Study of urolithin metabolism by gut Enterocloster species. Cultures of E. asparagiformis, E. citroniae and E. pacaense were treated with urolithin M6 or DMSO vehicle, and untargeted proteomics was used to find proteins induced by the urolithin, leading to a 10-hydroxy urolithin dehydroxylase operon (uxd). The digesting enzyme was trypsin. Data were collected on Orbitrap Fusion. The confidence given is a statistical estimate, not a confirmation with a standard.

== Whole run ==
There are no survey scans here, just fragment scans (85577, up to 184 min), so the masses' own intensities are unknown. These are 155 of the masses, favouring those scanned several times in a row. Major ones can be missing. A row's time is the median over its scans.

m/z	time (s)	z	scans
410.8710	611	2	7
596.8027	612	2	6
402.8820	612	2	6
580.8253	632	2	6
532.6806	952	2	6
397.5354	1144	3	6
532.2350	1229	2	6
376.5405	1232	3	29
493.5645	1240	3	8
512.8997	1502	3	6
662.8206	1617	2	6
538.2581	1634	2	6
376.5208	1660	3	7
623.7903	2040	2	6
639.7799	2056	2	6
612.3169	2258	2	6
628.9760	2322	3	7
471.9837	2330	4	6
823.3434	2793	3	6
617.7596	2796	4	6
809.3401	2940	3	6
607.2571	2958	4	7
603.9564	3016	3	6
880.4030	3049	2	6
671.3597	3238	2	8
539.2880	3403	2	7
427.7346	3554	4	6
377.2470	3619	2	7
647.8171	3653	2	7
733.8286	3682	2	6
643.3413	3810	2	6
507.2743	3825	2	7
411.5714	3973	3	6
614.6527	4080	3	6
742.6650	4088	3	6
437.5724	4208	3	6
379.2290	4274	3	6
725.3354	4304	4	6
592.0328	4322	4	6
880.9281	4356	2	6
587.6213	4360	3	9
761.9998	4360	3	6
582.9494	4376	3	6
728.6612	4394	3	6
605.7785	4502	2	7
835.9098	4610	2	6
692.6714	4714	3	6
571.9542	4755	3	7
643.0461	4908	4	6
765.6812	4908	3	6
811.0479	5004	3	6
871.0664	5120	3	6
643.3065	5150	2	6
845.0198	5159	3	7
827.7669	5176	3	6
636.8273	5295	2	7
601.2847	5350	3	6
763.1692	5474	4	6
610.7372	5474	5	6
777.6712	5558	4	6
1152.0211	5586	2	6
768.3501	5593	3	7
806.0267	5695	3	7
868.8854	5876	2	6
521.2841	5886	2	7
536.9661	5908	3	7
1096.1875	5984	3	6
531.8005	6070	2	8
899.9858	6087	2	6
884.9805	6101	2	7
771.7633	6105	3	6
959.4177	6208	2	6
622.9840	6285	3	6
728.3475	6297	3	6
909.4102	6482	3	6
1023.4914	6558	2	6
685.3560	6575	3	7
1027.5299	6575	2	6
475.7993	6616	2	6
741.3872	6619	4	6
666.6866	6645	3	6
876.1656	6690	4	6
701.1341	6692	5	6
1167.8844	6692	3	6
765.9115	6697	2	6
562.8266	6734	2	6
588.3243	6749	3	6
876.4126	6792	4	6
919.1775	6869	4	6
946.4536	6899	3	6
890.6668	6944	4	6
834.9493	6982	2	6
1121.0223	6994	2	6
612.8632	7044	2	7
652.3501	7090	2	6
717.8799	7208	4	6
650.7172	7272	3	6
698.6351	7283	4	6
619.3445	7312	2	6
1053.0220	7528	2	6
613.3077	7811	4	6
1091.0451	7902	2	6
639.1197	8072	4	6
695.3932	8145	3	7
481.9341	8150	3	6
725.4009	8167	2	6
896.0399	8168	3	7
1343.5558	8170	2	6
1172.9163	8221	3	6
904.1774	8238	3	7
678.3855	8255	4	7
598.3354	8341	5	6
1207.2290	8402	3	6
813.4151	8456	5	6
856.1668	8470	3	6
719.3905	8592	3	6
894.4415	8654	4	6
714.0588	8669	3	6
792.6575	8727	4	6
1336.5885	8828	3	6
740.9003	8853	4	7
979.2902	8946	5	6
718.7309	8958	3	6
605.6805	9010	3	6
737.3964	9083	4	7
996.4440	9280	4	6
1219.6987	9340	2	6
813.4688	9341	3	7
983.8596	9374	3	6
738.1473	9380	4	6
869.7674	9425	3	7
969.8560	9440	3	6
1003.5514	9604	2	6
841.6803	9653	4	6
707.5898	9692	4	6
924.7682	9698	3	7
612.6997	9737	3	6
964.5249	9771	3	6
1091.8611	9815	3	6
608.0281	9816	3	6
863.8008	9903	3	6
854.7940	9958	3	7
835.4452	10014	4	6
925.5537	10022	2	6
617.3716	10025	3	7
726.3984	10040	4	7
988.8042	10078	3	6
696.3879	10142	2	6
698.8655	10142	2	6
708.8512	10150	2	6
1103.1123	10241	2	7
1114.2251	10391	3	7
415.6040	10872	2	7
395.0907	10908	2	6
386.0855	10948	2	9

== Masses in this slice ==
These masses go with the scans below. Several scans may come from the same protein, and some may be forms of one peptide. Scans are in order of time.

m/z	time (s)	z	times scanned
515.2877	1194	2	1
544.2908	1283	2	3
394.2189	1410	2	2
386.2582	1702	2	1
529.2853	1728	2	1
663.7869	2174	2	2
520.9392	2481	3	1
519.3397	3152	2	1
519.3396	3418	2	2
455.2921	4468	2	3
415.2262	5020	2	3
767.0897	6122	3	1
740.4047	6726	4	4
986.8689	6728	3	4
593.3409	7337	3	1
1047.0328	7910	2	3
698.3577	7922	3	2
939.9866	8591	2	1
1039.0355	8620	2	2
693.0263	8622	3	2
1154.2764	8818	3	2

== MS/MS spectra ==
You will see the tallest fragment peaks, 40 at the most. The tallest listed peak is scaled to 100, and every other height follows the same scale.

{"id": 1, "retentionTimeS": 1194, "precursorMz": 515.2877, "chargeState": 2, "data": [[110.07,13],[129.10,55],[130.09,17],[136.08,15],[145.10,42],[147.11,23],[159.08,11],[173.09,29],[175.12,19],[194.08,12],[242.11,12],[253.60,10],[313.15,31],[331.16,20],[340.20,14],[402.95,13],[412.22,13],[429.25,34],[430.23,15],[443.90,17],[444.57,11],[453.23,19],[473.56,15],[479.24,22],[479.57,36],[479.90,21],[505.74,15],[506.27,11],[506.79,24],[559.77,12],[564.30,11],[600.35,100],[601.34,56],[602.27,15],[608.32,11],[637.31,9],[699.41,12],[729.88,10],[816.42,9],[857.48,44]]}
Peptide: TASAVPNKNK, probability 90%
Interpreted peaks: {"147.11": "y1+", "600.35": "y5+", "699.41": "y6+", "857.48": "y8+", "429.25": "y8++", "173.09": "b2+", "331.16": "b4+", "430.23": "b5+", "129.10": "y1-H2O+", "130.09": "y1-NH3+", "242.11": "b3-H2O+", "313.15": "b4-H2O+", "412.22": "b5-H2O+", "145.10": "a2+", "506.27": "precursor-H2O++", "159.08": "internal AS", "340.20": "internal PNK"}

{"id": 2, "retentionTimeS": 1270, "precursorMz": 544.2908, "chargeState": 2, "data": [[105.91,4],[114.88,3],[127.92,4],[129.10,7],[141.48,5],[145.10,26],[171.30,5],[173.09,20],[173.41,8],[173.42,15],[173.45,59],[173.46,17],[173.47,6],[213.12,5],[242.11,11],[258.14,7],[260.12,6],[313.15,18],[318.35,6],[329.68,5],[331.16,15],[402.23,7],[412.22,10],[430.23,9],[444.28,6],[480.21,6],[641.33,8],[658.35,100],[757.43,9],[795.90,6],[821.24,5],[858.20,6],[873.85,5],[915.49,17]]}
Compared with scan 1, the neutral mass is about 58.01 Da heavier. Recurring here: that scan's b2+, b4+ and b5+. Shifted by that mass: that scan's y5+ to 658.35, y6+ to 757.43, y8+ to 915.49.
Peptide: TASAVPNK[+58.0055]NK, probability 55%
Interpreted peaks: {"658.35": "y5+", "329.68": "y5++", "757.43": "y6+", "915.49": "y8+", "173.09": "b2+", "260.12": "b3+", "331.16": "b4+", "430.23": "b5+", "641.33": "b7+", "129.10": "y1-H2O+", "242.11": "b3-H2O+", "313.15": "b4-H2O+", "412.22": "b5-H2O+", "145.10": "a2+", "258.14": "internal SAV"}

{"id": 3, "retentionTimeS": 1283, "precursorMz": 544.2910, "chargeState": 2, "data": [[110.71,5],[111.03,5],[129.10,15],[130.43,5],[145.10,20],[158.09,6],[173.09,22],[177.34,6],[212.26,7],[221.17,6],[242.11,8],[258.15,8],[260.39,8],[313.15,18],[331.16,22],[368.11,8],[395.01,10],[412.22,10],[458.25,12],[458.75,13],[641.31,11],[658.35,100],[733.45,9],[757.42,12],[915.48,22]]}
Peptide: TASAVPNK[+58.0055]NK, probability 35%
Interpreted peaks: {"658.35": "y5+", "757.42": "y6+", "915.48": "y8+", "458.25": "y8++", "173.09": "b2+", "331.16": "b4+", "641.31": "b7+", "129.10": "y1-H2O+", "242.11": "b3-H2O+", "313.15": "b4-H2O+", "412.22": "b5-H2O+", "145.10": "a2+", "258.15": "internal SAV", "458.75": "y8++ isotope"}

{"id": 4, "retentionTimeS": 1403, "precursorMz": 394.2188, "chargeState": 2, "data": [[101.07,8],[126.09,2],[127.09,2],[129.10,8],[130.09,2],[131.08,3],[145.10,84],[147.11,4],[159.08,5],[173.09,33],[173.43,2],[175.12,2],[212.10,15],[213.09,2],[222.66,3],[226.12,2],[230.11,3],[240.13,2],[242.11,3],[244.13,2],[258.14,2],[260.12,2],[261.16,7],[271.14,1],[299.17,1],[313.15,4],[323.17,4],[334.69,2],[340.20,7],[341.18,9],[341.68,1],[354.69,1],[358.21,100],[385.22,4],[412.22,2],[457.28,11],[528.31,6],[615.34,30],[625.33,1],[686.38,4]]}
Against scan 1, the neutral mass is about 242.14 Da lighter. Shared peaks include scan 1's b2+ and y1+. Moved by the same mass: that scan's y5+ to 358.21 (y3+ here), y6+ to 457.28 (y4+ here), y8+ to 615.34 (y6+ here).
Peptide: TASAVPNK, probability 99%
Interpreted peaks: {"147.11": "y1+", "261.16": "y2+", "358.21": "y3+", "457.28": "y4+", "528.31": "y5+", "615.34": "y6+", "686.38": "y7+", "173.09": "b2+", "260.12": "b3+", "129.10": "y1-H2O+", "130.09": "y1-NH3+", "244.13": "y2-NH3+", "340.20": "y3-H2O+", "341.18": "y3-NH3+", "299.17": "y6-H2O++", "334.69": "y7-H2O++", "242.11": "b3-H2O+", "313.15": "b4-H2O+", "412.22": "b5-H2O+", "145.10": "a2+", "385.22": "precursor-H2O++", "131.08": "internal AS-CO", "159.08": "internal AS", "212.10": "internal PN", "230.11": "internal ASA", "240.13": "internal SAV-H2O", "258.14": "internal SAV"}

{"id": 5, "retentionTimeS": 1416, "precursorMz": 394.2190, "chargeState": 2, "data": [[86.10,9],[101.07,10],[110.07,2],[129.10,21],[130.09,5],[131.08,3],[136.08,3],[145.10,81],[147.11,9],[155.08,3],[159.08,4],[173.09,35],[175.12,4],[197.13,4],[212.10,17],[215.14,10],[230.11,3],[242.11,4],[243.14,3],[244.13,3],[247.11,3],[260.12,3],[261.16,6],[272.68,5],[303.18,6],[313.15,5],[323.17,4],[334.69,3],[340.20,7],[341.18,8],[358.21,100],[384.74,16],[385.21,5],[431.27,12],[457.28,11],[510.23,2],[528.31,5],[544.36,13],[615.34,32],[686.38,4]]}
Same precursor as scan 4 and at about the same time. Recurring here: that scan's b3+, y1+, y2+, y3+, y4+, y5+, y6+ and y7+.
Peptide: TASAVPNK, probability 99%
Interpreted peaks: {"147.11": "y1+", "261.16": "y2+", "358.21": "y3+", "457.28": "y4+", "528.31": "y5+", "615.34": "y6+", "686.38": "y7+", "173.09": "b2+", "260.12": "b3+", "129.10": "y1-H2O+", "130.09": "y1-NH3+", "244.13": "y2-NH3+", "340.20": "y3-H2O+", "341.18": "y3-NH3+", "334.69": "y7-H2O++", "155.08": "b2-H2O+", "242.11": "b3-H2O+", "313.15": "b4-H2O+", "145.10": "a2+", "131.08": "internal AS-CO", "159.08": "internal AS", "197.13": "internal VP", "212.10": "internal PN", "230.11": "internal ASA"}

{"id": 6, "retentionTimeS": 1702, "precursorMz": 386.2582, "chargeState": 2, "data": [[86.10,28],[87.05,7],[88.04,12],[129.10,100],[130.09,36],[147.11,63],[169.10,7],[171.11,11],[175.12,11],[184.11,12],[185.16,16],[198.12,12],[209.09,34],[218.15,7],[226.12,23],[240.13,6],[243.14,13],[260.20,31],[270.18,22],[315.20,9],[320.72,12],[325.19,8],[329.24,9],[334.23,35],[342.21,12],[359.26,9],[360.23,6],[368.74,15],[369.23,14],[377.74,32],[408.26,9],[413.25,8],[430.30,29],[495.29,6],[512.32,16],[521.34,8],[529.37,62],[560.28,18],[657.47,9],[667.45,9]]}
Peptide: NKVAVLK, probability 99%
Interpreted peaks: {"147.11": "y1+", "260.20": "y2+", "359.26": "y3+", "430.30": "y4+", "529.37": "y5+", "657.47": "y6+", "329.24": "y6++", "243.14": "b2+", "342.21": "b3+", "413.25": "b4+", "512.32": "b5+", "129.10": "y1-H2O+", "130.09": "y1-NH3+", "320.72": "y6-NH3++", "226.12": "b2-NH3+", "325.19": "b3-NH3+", "198.12": "b4-H2O++", "495.29": "b5-NH3+", "87.05": "a1+", "377.74": "precursor-NH3++", "171.11": "internal VA", "270.18": "internal VAV", "86.10": "imm(L/I)"}

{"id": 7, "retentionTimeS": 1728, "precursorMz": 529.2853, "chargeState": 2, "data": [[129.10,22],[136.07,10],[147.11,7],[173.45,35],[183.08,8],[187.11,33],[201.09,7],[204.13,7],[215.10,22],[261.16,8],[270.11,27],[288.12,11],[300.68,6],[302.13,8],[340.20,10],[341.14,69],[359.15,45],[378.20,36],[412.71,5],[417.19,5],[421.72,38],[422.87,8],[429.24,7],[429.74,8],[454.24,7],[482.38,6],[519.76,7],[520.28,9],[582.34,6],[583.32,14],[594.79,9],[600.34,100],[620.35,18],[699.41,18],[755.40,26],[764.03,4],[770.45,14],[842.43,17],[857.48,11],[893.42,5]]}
Against scan 1, this peptide measures about 28.00 Da heavier. The peaks in common include scan 1's y1+, y5+, y6+, y8+ and y8++. Shifted by that mass: scan 1's b2+ to 201.09, b4+ to 359.15.
Peptide: [+27.9949]-TASAVPNKNK, probability 90%
Interpreted peaks: {"147.11": "y1+", "261.16": "y2+", "600.34": "y5+", "300.68": "y5++", "699.41": "y6+", "770.45": "y7+", "857.48": "y8+", "429.24": "y8++", "201.09": "b2+", "288.12": "b3+", "359.15": "b4+", "129.10": "y1-H2O+", "583.32": "y5-NH3+", "183.08": "b2-H2O+", "270.11": "b3-H2O+", "341.14": "b4-H2O+", "520.28": "precursor-H2O++", "340.20": "internal PNK", "454.24": "internal PNKN"}

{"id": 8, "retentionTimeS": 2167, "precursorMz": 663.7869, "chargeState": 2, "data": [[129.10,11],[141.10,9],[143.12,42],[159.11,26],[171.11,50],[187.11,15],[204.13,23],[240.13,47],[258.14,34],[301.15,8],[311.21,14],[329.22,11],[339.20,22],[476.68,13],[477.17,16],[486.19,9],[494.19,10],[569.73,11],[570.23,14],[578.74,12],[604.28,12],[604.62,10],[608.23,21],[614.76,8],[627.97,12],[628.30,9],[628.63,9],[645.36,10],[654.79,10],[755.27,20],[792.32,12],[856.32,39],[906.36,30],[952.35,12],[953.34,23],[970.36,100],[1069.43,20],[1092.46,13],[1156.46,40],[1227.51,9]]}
Peptide: VASVNTM[+15.9949]NC[+58.0055]EGK, probability 90%
Interpreted peaks: {"204.13": "y2+", "494.19": "y4+", "608.23": "y5+", "755.27": "y6+", "856.32": "y7+", "970.36": "y8+", "1069.43": "y9+", "1156.46": "y10+", "578.74": "y10++", "1227.51": "y11+", "171.11": "b2+", "258.14": "b3+", "129.10": "y1-H2O+", "187.11": "y2-NH3+", "792.32": "y7-CH4SO+", "906.36": "y8-CH4SO+", "952.35": "y8-H2O+", "953.34": "y8-NH3+", "476.68": "y8-H2O++", "1092.46": "y10-CH4SO+", "569.73": "y10-H2O++", "570.23": "y10-NH3++", "240.13": "b3-H2O+", "339.20": "b4-H2O+", "143.12": "a2+", "654.79": "precursor-H2O++", "301.15": "internal SVN", "477.17": "internal NTM[+15.9949]N"}

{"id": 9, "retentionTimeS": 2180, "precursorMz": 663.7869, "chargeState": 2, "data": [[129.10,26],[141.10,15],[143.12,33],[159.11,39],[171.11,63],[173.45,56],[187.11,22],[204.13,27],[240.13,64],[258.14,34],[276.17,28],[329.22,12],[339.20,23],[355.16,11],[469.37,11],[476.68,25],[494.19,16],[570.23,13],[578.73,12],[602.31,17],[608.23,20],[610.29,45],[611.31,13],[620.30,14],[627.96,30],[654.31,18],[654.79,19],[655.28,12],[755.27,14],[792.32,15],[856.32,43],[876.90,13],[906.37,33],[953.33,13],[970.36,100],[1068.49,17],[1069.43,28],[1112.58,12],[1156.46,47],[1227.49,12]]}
Same precursor as scan 8 and at about the same time. Recurring here: that scan's y5+, y6+, y7+, y8+, y9+, y10+, y10++ and y11+.
Peptide: VASVNTM[+15.9949]NC[+58.0055]EGK, probability 90%
Interpreted peaks: {"204.13": "y2+", "494.19": "y4+", "608.23": "y5+", "755.27": "y6+", "856.32": "y7+", "970.36": "y8+", "1069.43": "y9+", "1156.46": "y10+", "578.73": "y10++", "1227.49": "y11+", "171.11": "b2+", "258.14": "b3+", "129.10": "y1-H2O+", "187.11": "y2-NH3+", "792.32": "y7-CH4SO+", "906.37": "y8-CH4SO+", "953.33": "y8-NH3+", "476.68": "y8-H2O++", "240.13": "b3-H2O+", "339.20": "b4-H2O+", "143.12": "a2+"}

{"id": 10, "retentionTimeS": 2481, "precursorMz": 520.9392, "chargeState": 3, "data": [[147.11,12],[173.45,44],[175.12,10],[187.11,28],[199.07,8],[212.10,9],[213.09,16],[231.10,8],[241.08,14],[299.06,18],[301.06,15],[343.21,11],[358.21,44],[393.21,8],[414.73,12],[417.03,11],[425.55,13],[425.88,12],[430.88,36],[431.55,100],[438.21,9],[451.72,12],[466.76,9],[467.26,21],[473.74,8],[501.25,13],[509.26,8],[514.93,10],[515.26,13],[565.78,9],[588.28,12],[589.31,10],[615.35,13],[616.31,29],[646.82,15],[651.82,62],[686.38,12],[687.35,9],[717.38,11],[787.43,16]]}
Peptide: KAC[+58.0055]NIK[+58.0055]TASAVPNK, probability 30%; alternatively K[+58.0055]AC[+58.0055]NIKTASAVPNK, probability 10%
Interpreted peaks for the first candidate: {"147.11": "y1+", "358.21": "y3+", "615.35": "y6+", "686.38": "y7+", "787.43": "y8+", "588.28": "b5+", "438.21": "b7++", "473.74": "b8++", "514.93": "precursor-H2O+++", "515.26": "precursor-NH3+++"}

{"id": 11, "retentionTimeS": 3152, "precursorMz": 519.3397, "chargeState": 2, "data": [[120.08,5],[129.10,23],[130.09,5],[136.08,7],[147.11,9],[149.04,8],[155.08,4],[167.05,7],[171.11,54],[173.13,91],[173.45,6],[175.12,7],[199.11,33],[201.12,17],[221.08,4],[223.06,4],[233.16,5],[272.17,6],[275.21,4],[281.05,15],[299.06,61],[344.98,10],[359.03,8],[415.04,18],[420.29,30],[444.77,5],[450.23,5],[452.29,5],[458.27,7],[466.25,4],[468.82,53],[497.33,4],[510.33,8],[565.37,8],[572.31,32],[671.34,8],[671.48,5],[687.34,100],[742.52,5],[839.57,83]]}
Peptide: TPPAAVLIKK, probability 70%; alternatively TPPAAVLLKK, probability 30%
Interpreted peaks for the first candidate: {"147.11": "y1+", "275.21": "y2+", "671.48": "y6+", "742.52": "y7+", "839.57": "y8+", "420.29": "y8++", "468.82": "y9++", "199.11": "b2+", "129.10": "y1-H2O+", "130.09": "y1-NH3+", "171.11": "a2+", "510.33": "precursor-H2O++", "452.29": "internal PAAVL", "565.37": "internal PAAVLI"}

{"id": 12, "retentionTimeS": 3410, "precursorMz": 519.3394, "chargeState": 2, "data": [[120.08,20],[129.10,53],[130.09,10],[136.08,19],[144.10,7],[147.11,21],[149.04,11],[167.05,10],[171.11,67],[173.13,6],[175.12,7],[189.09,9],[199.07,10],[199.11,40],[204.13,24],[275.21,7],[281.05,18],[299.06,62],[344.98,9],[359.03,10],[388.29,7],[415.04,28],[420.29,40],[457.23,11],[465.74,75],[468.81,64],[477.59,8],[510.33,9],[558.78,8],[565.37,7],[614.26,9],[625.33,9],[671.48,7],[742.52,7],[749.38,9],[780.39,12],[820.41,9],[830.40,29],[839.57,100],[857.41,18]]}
Peptide: TPPAAVLIKK, probability 70%; alternatively TPPAAVLLKK, probability 30%
Interpreted peaks for the first candidate: {"147.11": "y1+", "275.21": "y2+", "388.29": "y3+", "671.48": "y6+", "742.52": "y7+", "839.57": "y8+", "420.29": "y8++", "468.81": "y9++", "199.11": "b2+", "129.10": "y1-H2O+", "130.09": "y1-NH3+", "171.11": "a2+", "510.33": "precursor-H2O++", "565.37": "internal PAAVLI"}

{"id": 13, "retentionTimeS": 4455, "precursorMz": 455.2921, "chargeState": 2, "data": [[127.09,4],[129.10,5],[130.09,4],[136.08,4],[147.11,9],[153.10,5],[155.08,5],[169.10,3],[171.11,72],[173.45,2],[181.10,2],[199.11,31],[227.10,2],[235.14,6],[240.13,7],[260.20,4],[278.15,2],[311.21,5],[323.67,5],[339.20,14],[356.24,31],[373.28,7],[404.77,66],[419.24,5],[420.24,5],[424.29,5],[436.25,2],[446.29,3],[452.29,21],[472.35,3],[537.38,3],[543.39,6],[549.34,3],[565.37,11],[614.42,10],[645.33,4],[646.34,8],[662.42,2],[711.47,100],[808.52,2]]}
Peptide: TPPAAVLIK, probability 70%; alternatively TPPAAVLLK, probability 30%
Interpreted peaks for the first candidate: {"147.11": "y1+", "260.20": "y2+", "373.28": "y3+", "472.35": "y4+", "543.39": "y5+", "614.42": "y6+", "711.47": "y7+", "356.24": "y7++", "808.52": "y8+", "404.77": "y8++", "199.11": "b2+", "129.10": "y1-H2O+", "130.09": "y1-NH3+", "181.10": "b2-H2O+", "278.15": "b3-H2O+", "171.11": "a2+", "446.29": "precursor-H2O++", "169.10": "internal PA", "240.13": "internal PAA", "339.20": "internal PAAV", "436.25": "internal PPAAV", "452.29": "internal PAAVL", "549.34": "internal PPAAVL", "565.37": "internal PAAVLI"}

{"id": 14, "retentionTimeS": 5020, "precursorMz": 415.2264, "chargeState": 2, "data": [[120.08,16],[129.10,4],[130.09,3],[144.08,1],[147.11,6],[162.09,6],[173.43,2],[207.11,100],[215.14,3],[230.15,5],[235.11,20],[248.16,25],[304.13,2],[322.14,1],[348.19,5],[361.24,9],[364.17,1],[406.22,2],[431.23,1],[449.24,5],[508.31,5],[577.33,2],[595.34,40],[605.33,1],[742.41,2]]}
Peptide: SFSFITK, probability 99%
Interpreted peaks: {"147.11": "y1+", "248.16": "y2+", "361.24": "y3+", "508.31": "y4+", "595.34": "y5+", "742.41": "y6+", "235.11": "b2+", "322.14": "b3+", "129.10": "y1-H2O+", "130.09": "y1-NH3+", "230.15": "y2-H2O+", "577.33": "y5-H2O+", "304.13": "b3-H2O+", "207.11": "a2+", "406.22": "precursor-H2O++", "215.14": "internal IT", "348.19": "internal SFI", "449.24": "internal SFIT", "120.08": "imm(F)"}

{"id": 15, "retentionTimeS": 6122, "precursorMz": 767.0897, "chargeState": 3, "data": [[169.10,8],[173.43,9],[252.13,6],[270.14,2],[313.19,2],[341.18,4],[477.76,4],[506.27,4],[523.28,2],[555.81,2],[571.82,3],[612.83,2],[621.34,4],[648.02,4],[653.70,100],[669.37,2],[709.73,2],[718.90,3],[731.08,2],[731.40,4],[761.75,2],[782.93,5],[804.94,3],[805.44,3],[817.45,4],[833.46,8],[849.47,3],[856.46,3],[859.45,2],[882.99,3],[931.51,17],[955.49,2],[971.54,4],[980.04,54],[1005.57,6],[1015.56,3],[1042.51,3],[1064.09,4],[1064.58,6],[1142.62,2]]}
Peptide: ATPAPPVGPALGQHGVNIVQFTK, probability 99%
Interpreted peaks: {"523.28": "y4+", "849.47": "y7+", "1005.57": "y9+", "1142.62": "y10+", "571.82": "y10++", "804.94": "y15++", "833.46": "y16++", "882.99": "y17++", "931.51": "y18++", "980.04": "y19++", "1015.56": "y20++", "1064.09": "y21++", "709.73": "y21+++", "270.14": "b3+", "341.18": "b4+", "971.54": "y19-NH3++", "252.13": "b3-H2O+", "313.19": "a4+", "169.10": "internal PA", "1064.58": "y21++ isotope"}

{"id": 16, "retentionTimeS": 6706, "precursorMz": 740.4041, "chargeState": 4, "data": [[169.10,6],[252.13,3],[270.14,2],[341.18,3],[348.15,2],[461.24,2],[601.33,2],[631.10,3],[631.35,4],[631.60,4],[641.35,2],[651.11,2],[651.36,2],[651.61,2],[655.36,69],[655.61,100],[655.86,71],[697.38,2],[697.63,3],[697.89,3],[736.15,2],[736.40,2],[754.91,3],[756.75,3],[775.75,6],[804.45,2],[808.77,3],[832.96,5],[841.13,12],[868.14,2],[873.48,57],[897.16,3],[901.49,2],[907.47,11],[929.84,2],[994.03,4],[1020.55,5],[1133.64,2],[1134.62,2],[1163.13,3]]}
Peptide: ATPAPPVGPALGQHGVNIVQFTK[+42.0470]EFNAR, probability 35%
Interpreted peaks: {"641.35": "y10++", "754.91": "y12++", "804.45": "y13++", "832.96": "y14++", "901.49": "y15++", "601.33": "y15+++", "994.03": "y17++", "1134.62": "y20++", "756.75": "y20+++", "1163.13": "y21++", "775.75": "y21+++", "808.77": "y22+++", "841.13": "y23+++", "873.48": "y24+++", "897.16": "y25+++", "697.38": "y26++++", "270.14": "b3+", "341.18": "b4+", "252.13": "b3-H2O+", "736.15": "precursor-NH3++++", "697.63": "y26++++ isotope", "697.89": "y26++++ 2nd isotope", "736.40": "precursor-NH3++++ isotope"}

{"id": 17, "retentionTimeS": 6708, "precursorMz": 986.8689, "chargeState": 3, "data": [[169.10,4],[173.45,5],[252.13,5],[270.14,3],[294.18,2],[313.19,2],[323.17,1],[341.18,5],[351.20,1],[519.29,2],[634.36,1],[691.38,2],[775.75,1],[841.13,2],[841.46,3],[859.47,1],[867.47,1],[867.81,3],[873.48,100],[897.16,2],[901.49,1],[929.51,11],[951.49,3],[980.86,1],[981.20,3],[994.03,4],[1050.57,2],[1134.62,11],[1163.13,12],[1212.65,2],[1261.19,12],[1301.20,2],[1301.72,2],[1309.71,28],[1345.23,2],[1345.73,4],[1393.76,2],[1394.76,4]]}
Peptide: ATPAPPVGPALGQHGVNIVQFTK[+42.0470]EFNAR, probability 30%
Interpreted peaks: {"901.49": "y15++", "994.03": "y17++", "1050.57": "y18++", "1134.62": "y20++", "1163.13": "y21++", "1212.65": "y22++", "1261.19": "y23++", "1309.71": "y24++", "1345.23": "y25++", "897.16": "y25+++", "1393.76": "y26++", "929.51": "y26+++", "270.14": "b3+", "341.18": "b4+", "634.36": "b7+", "691.38": "b8+", "859.47": "b10+", "1301.20": "y24-NH3++", "252.13": "b3-H2O+", "323.17": "b4-H2O+", "841.46": "b10-H2O+", "313.19": "a4+", "980.86": "precursor-H2O+++", "981.20": "precursor-NH3+++", "169.10": "internal PA", "294.18": "internal PPV", "351.20": "internal PPVG", "519.29": "internal PAPPVG", "1345.73": "y25++ isotope"}

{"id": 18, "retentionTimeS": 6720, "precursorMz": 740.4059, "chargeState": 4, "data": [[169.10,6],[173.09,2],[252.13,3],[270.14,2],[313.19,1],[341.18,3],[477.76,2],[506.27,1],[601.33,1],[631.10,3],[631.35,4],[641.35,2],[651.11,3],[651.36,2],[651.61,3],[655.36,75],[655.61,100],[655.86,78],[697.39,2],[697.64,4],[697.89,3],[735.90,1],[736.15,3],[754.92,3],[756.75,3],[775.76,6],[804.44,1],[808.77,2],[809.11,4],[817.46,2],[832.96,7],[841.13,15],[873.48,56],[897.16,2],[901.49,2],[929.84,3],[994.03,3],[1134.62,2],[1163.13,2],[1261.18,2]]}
Compared with scan 15, this peptide measures about 659.35 Da heavier. Recurring here: that scan's b3+ and b4+. Shifted by that mass, divided by the ion's charge: that scan's y10++ to 901.49 (y15++ here), y15++ to 1134.62 (y20++ here), y16++ to 1163.13 (y21++ here), y18++ to 1261.18 (y23++ here).
Peptide: ATPAPPVGPALGQHGVNIVQFTK[+42.0470]EFNAR, probability 75%
Interpreted peaks: {"641.35": "y10++", "697.89": "y11++", "754.92": "y12++", "804.44": "y13++", "832.96": "y14++", "901.49": "y15++", "601.33": "y15+++", "994.03": "y17++", "1134.62": "y20++", "756.75": "y20+++", "1163.13": "y21++", "775.76": "y21+++", "808.77": "y22+++", "1261.18": "y23++", "841.13": "y23+++", "873.48": "y24+++", "897.16": "y25+++", "697.39": "y26++++", "173.09": "b2+", "270.14": "b3+", "341.18": "b4+", "252.13": "b3-H2O+", "313.19": "a4+", "735.90": "precursor-H2O++++", "736.15": "precursor-NH3++++", "697.64": "y26++++ isotope", "809.11": "y22+++ isotope"}

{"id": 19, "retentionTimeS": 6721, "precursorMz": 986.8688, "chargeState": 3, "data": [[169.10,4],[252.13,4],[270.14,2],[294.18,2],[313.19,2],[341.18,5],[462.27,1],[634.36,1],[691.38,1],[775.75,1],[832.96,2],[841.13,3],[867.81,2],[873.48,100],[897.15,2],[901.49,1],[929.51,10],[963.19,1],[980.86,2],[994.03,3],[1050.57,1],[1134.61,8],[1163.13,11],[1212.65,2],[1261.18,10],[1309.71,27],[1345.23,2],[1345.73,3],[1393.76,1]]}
Peptide: ATPAPPVGPALGQHGVNIVQFTK[+42.0470]EFNAR, probability 30%
Interpreted peaks: {"832.96": "y14++", "901.49": "y15++", "994.03": "y17++", "1050.57": "y18++", "1134.61": "y20++", "1163.13": "y21++", "1212.65": "y22++", "1261.18": "y23++", "1309.71": "y24++", "1345.23": "y25++", "897.15": "y25+++", "1393.76": "y26++", "929.51": "y26+++", "963.19": "y27+++", "270.14": "b3+", "341.18": "b4+", "634.36": "b7+", "691.38": "b8+", "252.13": "b3-H2O+", "313.19": "a4+", "980.86": "precursor-H2O+++", "294.18": "internal PPV", "462.27": "internal PAPPV", "1345.73": "y25++ isotope"}

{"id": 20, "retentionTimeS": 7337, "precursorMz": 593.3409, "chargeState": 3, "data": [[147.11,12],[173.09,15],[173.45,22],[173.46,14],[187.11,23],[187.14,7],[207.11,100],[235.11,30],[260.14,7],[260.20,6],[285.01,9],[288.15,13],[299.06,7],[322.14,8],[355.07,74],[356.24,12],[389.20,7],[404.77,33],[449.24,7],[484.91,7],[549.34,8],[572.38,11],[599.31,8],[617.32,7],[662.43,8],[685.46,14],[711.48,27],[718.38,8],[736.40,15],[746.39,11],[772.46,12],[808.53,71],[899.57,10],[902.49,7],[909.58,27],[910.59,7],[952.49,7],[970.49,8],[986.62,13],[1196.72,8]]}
Peptide: SFSFITK[+58.0055]TPPAAVLIK, probability 35%; alternatively SFSFITK[+58.0055]TPPAAVLLK, probability 35%
Interpreted peaks for the first candidate: {"147.11": "y1+", "260.20": "y2+", "187.14": "y3++", "711.48": "y7+", "356.24": "y7++", "808.53": "y8+", "404.77": "y8++", "909.58": "y9+", "1196.72": "y11+", "772.46": "y14++", "235.11": "b2+", "322.14": "b3+", "970.49": "b8+", "207.11": "a2+", "288.15": "internal TK[+58.0055]", "389.20": "internal TK[+58.0055]T", "449.24": "internal SFIT", "549.34": "internal PPAAVL"}

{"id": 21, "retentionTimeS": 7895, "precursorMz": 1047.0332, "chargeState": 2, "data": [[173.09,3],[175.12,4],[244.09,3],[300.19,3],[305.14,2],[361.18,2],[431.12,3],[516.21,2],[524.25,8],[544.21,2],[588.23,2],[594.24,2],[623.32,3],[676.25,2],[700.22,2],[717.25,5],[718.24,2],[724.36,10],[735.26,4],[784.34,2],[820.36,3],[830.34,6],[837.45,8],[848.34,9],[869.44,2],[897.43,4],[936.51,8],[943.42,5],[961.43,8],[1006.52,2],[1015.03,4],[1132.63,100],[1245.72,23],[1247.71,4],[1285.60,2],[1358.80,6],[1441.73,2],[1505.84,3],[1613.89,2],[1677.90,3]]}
Peptide: TADQGDM[+15.9949]IIPVVITVYADR, probability 99%
Interpreted peaks: {"175.12": "y1+", "361.18": "y3+", "524.25": "y4+", "623.32": "y5+", "724.36": "y6+", "837.45": "y7+", "936.51": "y8+", "1132.63": "y10+", "1245.72": "y11+", "1358.80": "y12+", "1505.84": "y13+", "1677.90": "y15+", "173.09": "b2+", "588.23": "b6+", "735.26": "b7+", "848.34": "b8+", "961.43": "b9+", "1613.89": "y15-CH4SO+", "717.25": "b7-H2O+", "718.24": "b7-NH3+", "784.34": "b8-CH4SO+", "830.34": "b8-H2O+", "897.43": "b9-CH4SO+", "943.42": "b9-H2O+", "1015.03": "precursor-CH4SO++", "244.09": "internal DQ"}

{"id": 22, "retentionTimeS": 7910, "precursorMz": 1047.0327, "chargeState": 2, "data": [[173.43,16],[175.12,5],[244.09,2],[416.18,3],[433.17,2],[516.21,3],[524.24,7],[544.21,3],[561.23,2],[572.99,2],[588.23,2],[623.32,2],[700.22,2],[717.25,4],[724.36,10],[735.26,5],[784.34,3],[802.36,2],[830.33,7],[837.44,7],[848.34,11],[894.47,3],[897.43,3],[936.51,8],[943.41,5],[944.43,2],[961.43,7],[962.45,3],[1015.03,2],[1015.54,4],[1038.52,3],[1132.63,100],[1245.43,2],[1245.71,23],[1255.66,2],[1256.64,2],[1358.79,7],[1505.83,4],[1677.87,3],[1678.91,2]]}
Same precursor as scan 21 and at about the same time. The peaks in common include scan 21's y6+, y7+, y8+, y10+, y11+, y12+, y13+ and y15+.
Peptide: TADQGDM[+15.9949]IIPVVITVYADR, probability 99%
Interpreted peaks: {"175.12": "y1+", "524.24": "y4+", "623.32": "y5+", "724.36": "y6+", "837.44": "y7+", "936.51": "y8+", "1132.63": "y10+", "1245.71": "y11+", "1358.79": "y12+", "1505.83": "y13+", "1677.87": "y15+", "416.18": "b4+", "588.23": "b6+", "735.26": "b7+", "848.34": "b8+", "961.43": "b9+", "1256.64": "b12+", "894.47": "y16-H2O++", "717.25": "b7-H2O+", "784.34": "b8-CH4SO+", "830.33": "b8-H2O+", "897.43": "b9-CH4SO+", "943.41": "b9-H2O+", "1015.03": "precursor-CH4SO++", "1038.52": "precursor-NH3++", "244.09": "internal DQ", "433.17": "internal GDM[+15.9949]I"}

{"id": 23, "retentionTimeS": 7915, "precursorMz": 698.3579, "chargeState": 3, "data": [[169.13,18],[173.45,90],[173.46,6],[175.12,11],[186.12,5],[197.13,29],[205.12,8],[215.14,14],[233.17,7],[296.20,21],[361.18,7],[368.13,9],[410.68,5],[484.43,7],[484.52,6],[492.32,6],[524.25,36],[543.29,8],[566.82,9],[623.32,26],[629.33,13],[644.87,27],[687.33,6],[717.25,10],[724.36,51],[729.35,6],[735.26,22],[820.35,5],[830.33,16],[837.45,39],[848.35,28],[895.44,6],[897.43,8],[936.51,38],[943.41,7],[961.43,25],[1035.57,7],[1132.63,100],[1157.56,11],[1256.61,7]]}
Same neutral mass as scan 21, in a different charge state and at about the same time. Recurring here: scan 21's y1+, y3+, y4+, y5+, y6+, y7+, y8+ and y10+.
Peptide: TADQGDM[+15.9949]IIPVVITVYADR, probability 99%
Interpreted peaks: {"175.12": "y1+", "361.18": "y3+", "524.25": "y4+", "623.32": "y5+", "724.36": "y6+", "837.45": "y7+", "936.51": "y8+", "1035.57": "y9+", "1132.63": "y10+", "566.82": "y10++", "735.26": "b7+", "848.35": "b8+", "961.43": "b9+", "1157.56": "b11+", "1256.61": "b12+", "717.25": "b7-H2O+", "830.33": "b8-H2O+", "897.43": "b9-CH4SO+", "943.41": "b9-H2O+", "820.35": "a8+", "169.13": "internal PV-CO", "197.13": "internal PV", "215.14": "internal IT", "296.20": "internal PVV"}

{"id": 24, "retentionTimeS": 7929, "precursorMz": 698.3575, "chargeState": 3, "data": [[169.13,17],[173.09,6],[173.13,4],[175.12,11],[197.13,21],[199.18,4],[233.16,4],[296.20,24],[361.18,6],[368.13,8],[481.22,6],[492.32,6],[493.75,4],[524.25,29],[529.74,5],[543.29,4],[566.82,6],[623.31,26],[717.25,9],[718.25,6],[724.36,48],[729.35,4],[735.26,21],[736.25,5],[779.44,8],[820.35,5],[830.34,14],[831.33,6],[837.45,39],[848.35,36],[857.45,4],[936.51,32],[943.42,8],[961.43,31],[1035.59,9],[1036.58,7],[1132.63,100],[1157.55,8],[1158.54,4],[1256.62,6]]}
Same neutral mass as scan 22, in a different charge state and at about the same time. Recurring here: that scan's b12+, y1+, y4+, y5+, y6+, y7+, y8+ and y10+.
Peptide: TADQGDM[+15.9949]IIPVVITVYADR, probability 99%
Interpreted peaks: {"175.12": "y1+", "361.18": "y3+", "524.25": "y4+", "623.31": "y5+", "724.36": "y6+", "837.45": "y7+", "936.51": "y8+", "1035.59": "y9+", "1132.63": "y10+", "566.82": "y10++", "173.09": "b2+", "735.26": "b7+", "848.35": "b8+", "961.43": "b9+", "1157.55": "b11+", "1256.62": "b12+", "717.25": "b7-H2O+", "830.34": "b8-H2O+", "943.42": "b9-H2O+", "820.35": "a8+", "169.13": "internal PV-CO", "197.13": "internal PV", "296.20": "internal PVV"}

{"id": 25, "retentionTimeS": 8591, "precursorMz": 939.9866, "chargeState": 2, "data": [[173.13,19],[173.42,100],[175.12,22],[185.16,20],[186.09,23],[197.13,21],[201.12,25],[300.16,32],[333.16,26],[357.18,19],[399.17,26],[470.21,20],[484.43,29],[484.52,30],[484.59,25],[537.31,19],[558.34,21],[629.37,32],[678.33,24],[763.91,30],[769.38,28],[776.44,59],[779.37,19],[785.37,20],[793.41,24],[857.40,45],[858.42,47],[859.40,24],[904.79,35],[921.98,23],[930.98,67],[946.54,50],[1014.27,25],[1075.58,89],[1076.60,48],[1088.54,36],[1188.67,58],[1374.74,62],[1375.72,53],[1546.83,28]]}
Peptide: QGFTAGEIEAVFAGNVLR, probability 99%
Interpreted peaks: {"175.12": "y1+", "558.34": "y5+", "629.37": "y6+", "776.44": "y7+", "946.54": "y9+", "1075.58": "y10+", "1188.67": "y11+", "1374.74": "y13+", "1546.83": "y15+", "186.09": "b2+", "333.16": "b3+", "930.98": "precursor-H2O++", "300.16": "internal GEI"}

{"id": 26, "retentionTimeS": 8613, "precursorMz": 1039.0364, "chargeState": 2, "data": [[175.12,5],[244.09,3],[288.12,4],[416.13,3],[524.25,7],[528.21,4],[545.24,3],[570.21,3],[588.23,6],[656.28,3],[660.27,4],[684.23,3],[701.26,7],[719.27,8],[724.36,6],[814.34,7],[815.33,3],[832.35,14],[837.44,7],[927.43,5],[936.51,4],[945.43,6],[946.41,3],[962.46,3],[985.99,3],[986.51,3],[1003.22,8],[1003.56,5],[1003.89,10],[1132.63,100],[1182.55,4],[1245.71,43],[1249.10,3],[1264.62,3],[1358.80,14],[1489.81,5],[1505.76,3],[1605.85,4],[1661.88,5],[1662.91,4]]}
Relative to scan 24, this peptide measures about 15.99 Da lighter. Shared peaks include scan 24's y1+, y4+, y6+, y7+, y8+ and y10+. Shifted by that mass: scan 24's b7+ to 719.27, b8+ to 832.35, b9+ to 945.43.
Peptide: TADQGDMIIPVVITVYADR, probability 99%
Interpreted peaks: {"175.12": "y1+", "524.25": "y4+", "724.36": "y6+", "837.44": "y7+", "936.51": "y8+", "1132.63": "y10+", "1245.71": "y11+", "1358.80": "y12+", "1661.88": "y15+", "288.12": "b3+", "588.23": "b6+", "719.27": "b7+", "832.35": "b8+", "945.43": "b9+", "570.21": "b6-H2O+", "701.26": "b7-H2O+", "814.34": "b8-H2O+", "815.33": "b8-NH3+", "927.43": "b9-H2O+", "244.09": "internal DQ"}

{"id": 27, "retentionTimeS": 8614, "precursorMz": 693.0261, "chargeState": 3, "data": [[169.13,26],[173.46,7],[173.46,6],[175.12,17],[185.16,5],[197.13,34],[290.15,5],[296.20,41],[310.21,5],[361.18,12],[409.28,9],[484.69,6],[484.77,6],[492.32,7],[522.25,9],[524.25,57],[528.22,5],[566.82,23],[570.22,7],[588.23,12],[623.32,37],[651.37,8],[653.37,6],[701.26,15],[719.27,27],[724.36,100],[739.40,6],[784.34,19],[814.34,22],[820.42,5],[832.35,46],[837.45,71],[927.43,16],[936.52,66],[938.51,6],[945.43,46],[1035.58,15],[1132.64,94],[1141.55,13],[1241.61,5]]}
Same neutral mass as scan 26, in a different charge state and at about the same time. The peaks in common include scan 26's b8+, b9+, y1+, y4+, y6+, y7+, y8+ and y10+.
Peptide: TADQGDMIIPVVITVYADR, probability 99%
Interpreted peaks: {"175.12": "y1+", "290.15": "y2+", "361.18": "y3+", "524.25": "y4+", "623.32": "y5+", "724.36": "y6+", "837.45": "y7+", "936.52": "y8+", "1035.58": "y9+", "1132.64": "y10+", "566.82": "y10++", "588.23": "b6+", "719.27": "b7+", "832.35": "b8+", "945.43": "b9+", "1141.55": "b11+", "820.42": "y7-NH3+", "570.22": "b6-H2O+", "701.26": "b7-H2O+", "814.34": "b8-H2O+", "927.43": "b9-H2O+", "169.13": "internal PV-CO", "197.13": "internal PV", "296.20": "internal PVV", "310.21": "internal IPV", "409.28": "internal IPVV"}

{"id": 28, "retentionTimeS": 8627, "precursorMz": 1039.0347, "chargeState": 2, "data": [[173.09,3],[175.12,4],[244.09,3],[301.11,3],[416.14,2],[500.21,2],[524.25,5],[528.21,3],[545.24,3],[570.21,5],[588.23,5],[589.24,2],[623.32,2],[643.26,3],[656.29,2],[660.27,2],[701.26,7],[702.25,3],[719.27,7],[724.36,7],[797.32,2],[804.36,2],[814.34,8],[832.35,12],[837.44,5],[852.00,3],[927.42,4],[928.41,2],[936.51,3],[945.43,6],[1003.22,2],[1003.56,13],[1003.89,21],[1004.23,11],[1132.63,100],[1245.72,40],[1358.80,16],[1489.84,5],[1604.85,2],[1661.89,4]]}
Same neutral mass as scan 27, in a different charge state and at about the same time. The peaks in common include that scan's b9+, y1+, y4+, y5+, y6+, y7+, y8+ and y10+.
Peptide: TADQGDMIIPVVITVYADR, probability 99%
Interpreted peaks: {"175.12": "y1+", "524.25": "y4+", "623.32": "y5+", "724.36": "y6+", "837.44": "y7+", "936.51": "y8+", "1132.63": "y10+", "1245.72": "y11+", "1358.80": "y12+", "1489.84": "y13+", "1661.89": "y15+", "173.09": "b2+", "588.23": "b6+", "719.27": "b7+", "832.35": "b8+", "945.43": "b9+", "570.21": "b6-H2O+", "701.26": "b7-H2O+", "814.34": "b8-H2O+", "927.42": "b9-H2O+", "928.41": "b9-NH3+", "244.09": "internal DQ", "301.11": "internal DQG"}

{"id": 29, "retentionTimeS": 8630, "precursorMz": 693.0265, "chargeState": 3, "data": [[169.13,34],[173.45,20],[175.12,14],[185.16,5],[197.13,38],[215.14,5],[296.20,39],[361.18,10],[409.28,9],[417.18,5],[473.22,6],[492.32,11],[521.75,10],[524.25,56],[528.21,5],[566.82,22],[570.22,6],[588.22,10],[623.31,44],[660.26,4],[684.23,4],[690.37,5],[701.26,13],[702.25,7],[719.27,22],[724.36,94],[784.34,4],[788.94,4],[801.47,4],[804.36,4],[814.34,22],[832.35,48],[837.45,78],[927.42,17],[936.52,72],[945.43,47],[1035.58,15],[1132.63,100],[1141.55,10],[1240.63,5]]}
The same neutral mass as scan 26, at another charge and at about the same time. The peaks in common include that scan's b8+, b9+, y1+, y4+, y6+, y7+, y8+ and y10+.
Peptide: TADQGDMIIPVVITVYADR, probability 99%
Interpreted peaks: {"175.12": "y1+", "361.18": "y3+", "524.25": "y4+", "623.31": "y5+", "724.36": "y6+", "837.45": "y7+", "936.52": "y8+", "1035.58": "y9+", "1132.63": "y10+", "566.82": "y10++", "588.22": "b6+", "719.27": "b7+", "832.35": "b8+", "945.43": "b9+", "1141.55": "b11+", "1240.63": "b12+", "570.22": "b6-H2O+", "701.26": "b7-H2O+", "814.34": "b8-H2O+", "927.42": "b9-H2O+", "804.36": "a8+", "169.13": "internal PV-CO", "197.13": "internal PV", "215.14": "internal IT", "296.20": "internal PVV", "409.28": "internal IPVV", "417.18": "internal GDMI"}

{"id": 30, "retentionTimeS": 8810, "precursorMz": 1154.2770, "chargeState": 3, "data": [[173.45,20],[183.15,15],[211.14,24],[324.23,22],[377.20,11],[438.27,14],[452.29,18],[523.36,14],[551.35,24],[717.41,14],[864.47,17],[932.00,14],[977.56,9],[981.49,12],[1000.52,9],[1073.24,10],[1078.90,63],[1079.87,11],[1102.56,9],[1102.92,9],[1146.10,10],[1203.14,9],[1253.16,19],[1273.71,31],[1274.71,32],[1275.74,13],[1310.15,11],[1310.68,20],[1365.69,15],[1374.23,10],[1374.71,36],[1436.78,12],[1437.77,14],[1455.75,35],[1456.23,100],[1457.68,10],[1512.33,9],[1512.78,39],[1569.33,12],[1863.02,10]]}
Peptide: VGAPLLYQDTIQYHPTGVAYPAQLFGALVTEK, probability 90%
Interpreted peaks: {"377.20": "y3+", "717.41": "y7+", "864.47": "y8+", "977.56": "y9+", "1273.71": "y12+", "1436.78": "y13+", "1310.15": "y24++", "1374.23": "y25++", "1455.75": "y26++", "438.27": "b5+", "551.35": "b6+", "1365.69": "y25-NH3++", "523.36": "a6+", "324.23": "internal PLL", "1274.71": "y12+ isotope"}

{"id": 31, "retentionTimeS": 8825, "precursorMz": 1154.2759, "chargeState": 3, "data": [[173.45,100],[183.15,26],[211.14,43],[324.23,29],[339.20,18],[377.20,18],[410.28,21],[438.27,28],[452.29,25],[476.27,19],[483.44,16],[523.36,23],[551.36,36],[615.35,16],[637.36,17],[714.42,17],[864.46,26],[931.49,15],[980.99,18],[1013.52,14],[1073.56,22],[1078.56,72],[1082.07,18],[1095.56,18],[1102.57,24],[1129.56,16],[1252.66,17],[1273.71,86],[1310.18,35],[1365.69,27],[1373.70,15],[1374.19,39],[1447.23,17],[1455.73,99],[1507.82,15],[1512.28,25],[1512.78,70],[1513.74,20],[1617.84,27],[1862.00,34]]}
The same precursor as scan 30 and at about the same time. The peaks in common include scan 30's b5+, b6+, y3+, y12+, y24++ and y26++.
Peptide: VGAPLLYQDTIQYHPTGVAYPAQLFGALVTEK, probability 90%
Interpreted peaks: {"377.20": "y3+", "476.27": "y4+", "1273.71": "y12+", "637.36": "y12++", "1507.82": "y14+", "1862.00": "y18+", "931.49": "y18++", "1252.66": "y23++", "1310.18": "y24++", "1374.19": "y25++", "1455.73": "y26++", "1512.28": "y27++", "1078.56": "y29+++", "438.27": "b5+", "551.36": "b6+", "714.42": "b7+", "1365.69": "y25-NH3++", "1447.23": "y26-NH3++", "410.28": "a5+", "523.36": "a6+", "183.15": "internal PL-CO", "211.14": "internal PL", "324.23": "internal PLL", "339.20": "internal GAPL", "615.35": "internal PLLYQ", "1512.78": "y27++ isotope"}

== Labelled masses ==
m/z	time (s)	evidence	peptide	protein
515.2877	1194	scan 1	TASAVPNKNK	rplK
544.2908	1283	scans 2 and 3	TASAVPNK[+58.0055]NK (uncertain)	rplK, if the peptide is right
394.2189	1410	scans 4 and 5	TASAVPNK	rplK
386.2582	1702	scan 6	NKVAVLK	rplK
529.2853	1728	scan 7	[+27.9949]-TASAVPNKNK	rplK
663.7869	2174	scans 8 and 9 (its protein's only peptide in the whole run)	VASVNTM[+15.9949]NC[+58.0055]EGK	rplW (rests on one peptide)
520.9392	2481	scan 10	KAC[+58.0055]NIK[+58.0055]TASAVPNK (only a guess)	rplK, if the peptide is right
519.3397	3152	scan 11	TPPAAVLIKK (I or L uncertain)	rplK
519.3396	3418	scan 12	TPPAAVLIKK (I or L uncertain)	rplK
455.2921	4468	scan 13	TPPAAVLIK (I or L uncertain)	rplK
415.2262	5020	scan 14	SFSFITK	rplK
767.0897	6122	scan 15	ATPAPPVGPALGQHGVNIVQFTK	rplK
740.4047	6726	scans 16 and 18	ATPAPPVGPALGQHGVNIVQFTK[+42.0470]EFNAR (uncertain)	rplK, if the peptide is right
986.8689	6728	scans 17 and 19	ATPAPPVGPALGQHGVNIVQFTK[+42.0470]EFNAR (only a guess)	rplK, if the peptide is right
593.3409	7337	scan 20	SFSFITK[+58.0055]TPPAAVLIK (only a guess)	rplK, if the peptide is right
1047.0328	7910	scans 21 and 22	TADQGDM[+15.9949]IIPVVITVYADR	rplK
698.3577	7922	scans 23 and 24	TADQGDM[+15.9949]IIPVVITVYADR	rplK
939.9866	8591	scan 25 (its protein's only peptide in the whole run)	QGFTAGEIEAVFAGNVLR	Renal dipeptidase family protein (C0D928) (rests on one peptide)
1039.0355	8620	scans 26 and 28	TADQGDMIIPVVITVYADR	rplK
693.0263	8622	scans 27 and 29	TADQGDMIIPVVITVYADR	rplK
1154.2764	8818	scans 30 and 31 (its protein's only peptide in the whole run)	VGAPLLYQDTIQYHPTGVAYPAQLFGALVTEK	FAD binding domain protein (C0CW66) (rests on one peptide)

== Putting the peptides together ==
- Scans 1, 4, 5, 6, 7, 11, 12, 13, 14, 15, 21, 22, 23, 24, 26, 27, 28 and 29: 8 peptides of Large ribosomal subunit protein uL11 (rplK, A0A3E2V134, Enterocloster citroniae). These scans cover residues 18-40, 46-81 and 87-101 of its 141 residues. Scans 2, 3, 10, 16, 17, 18, 19 and 20 may belong here too.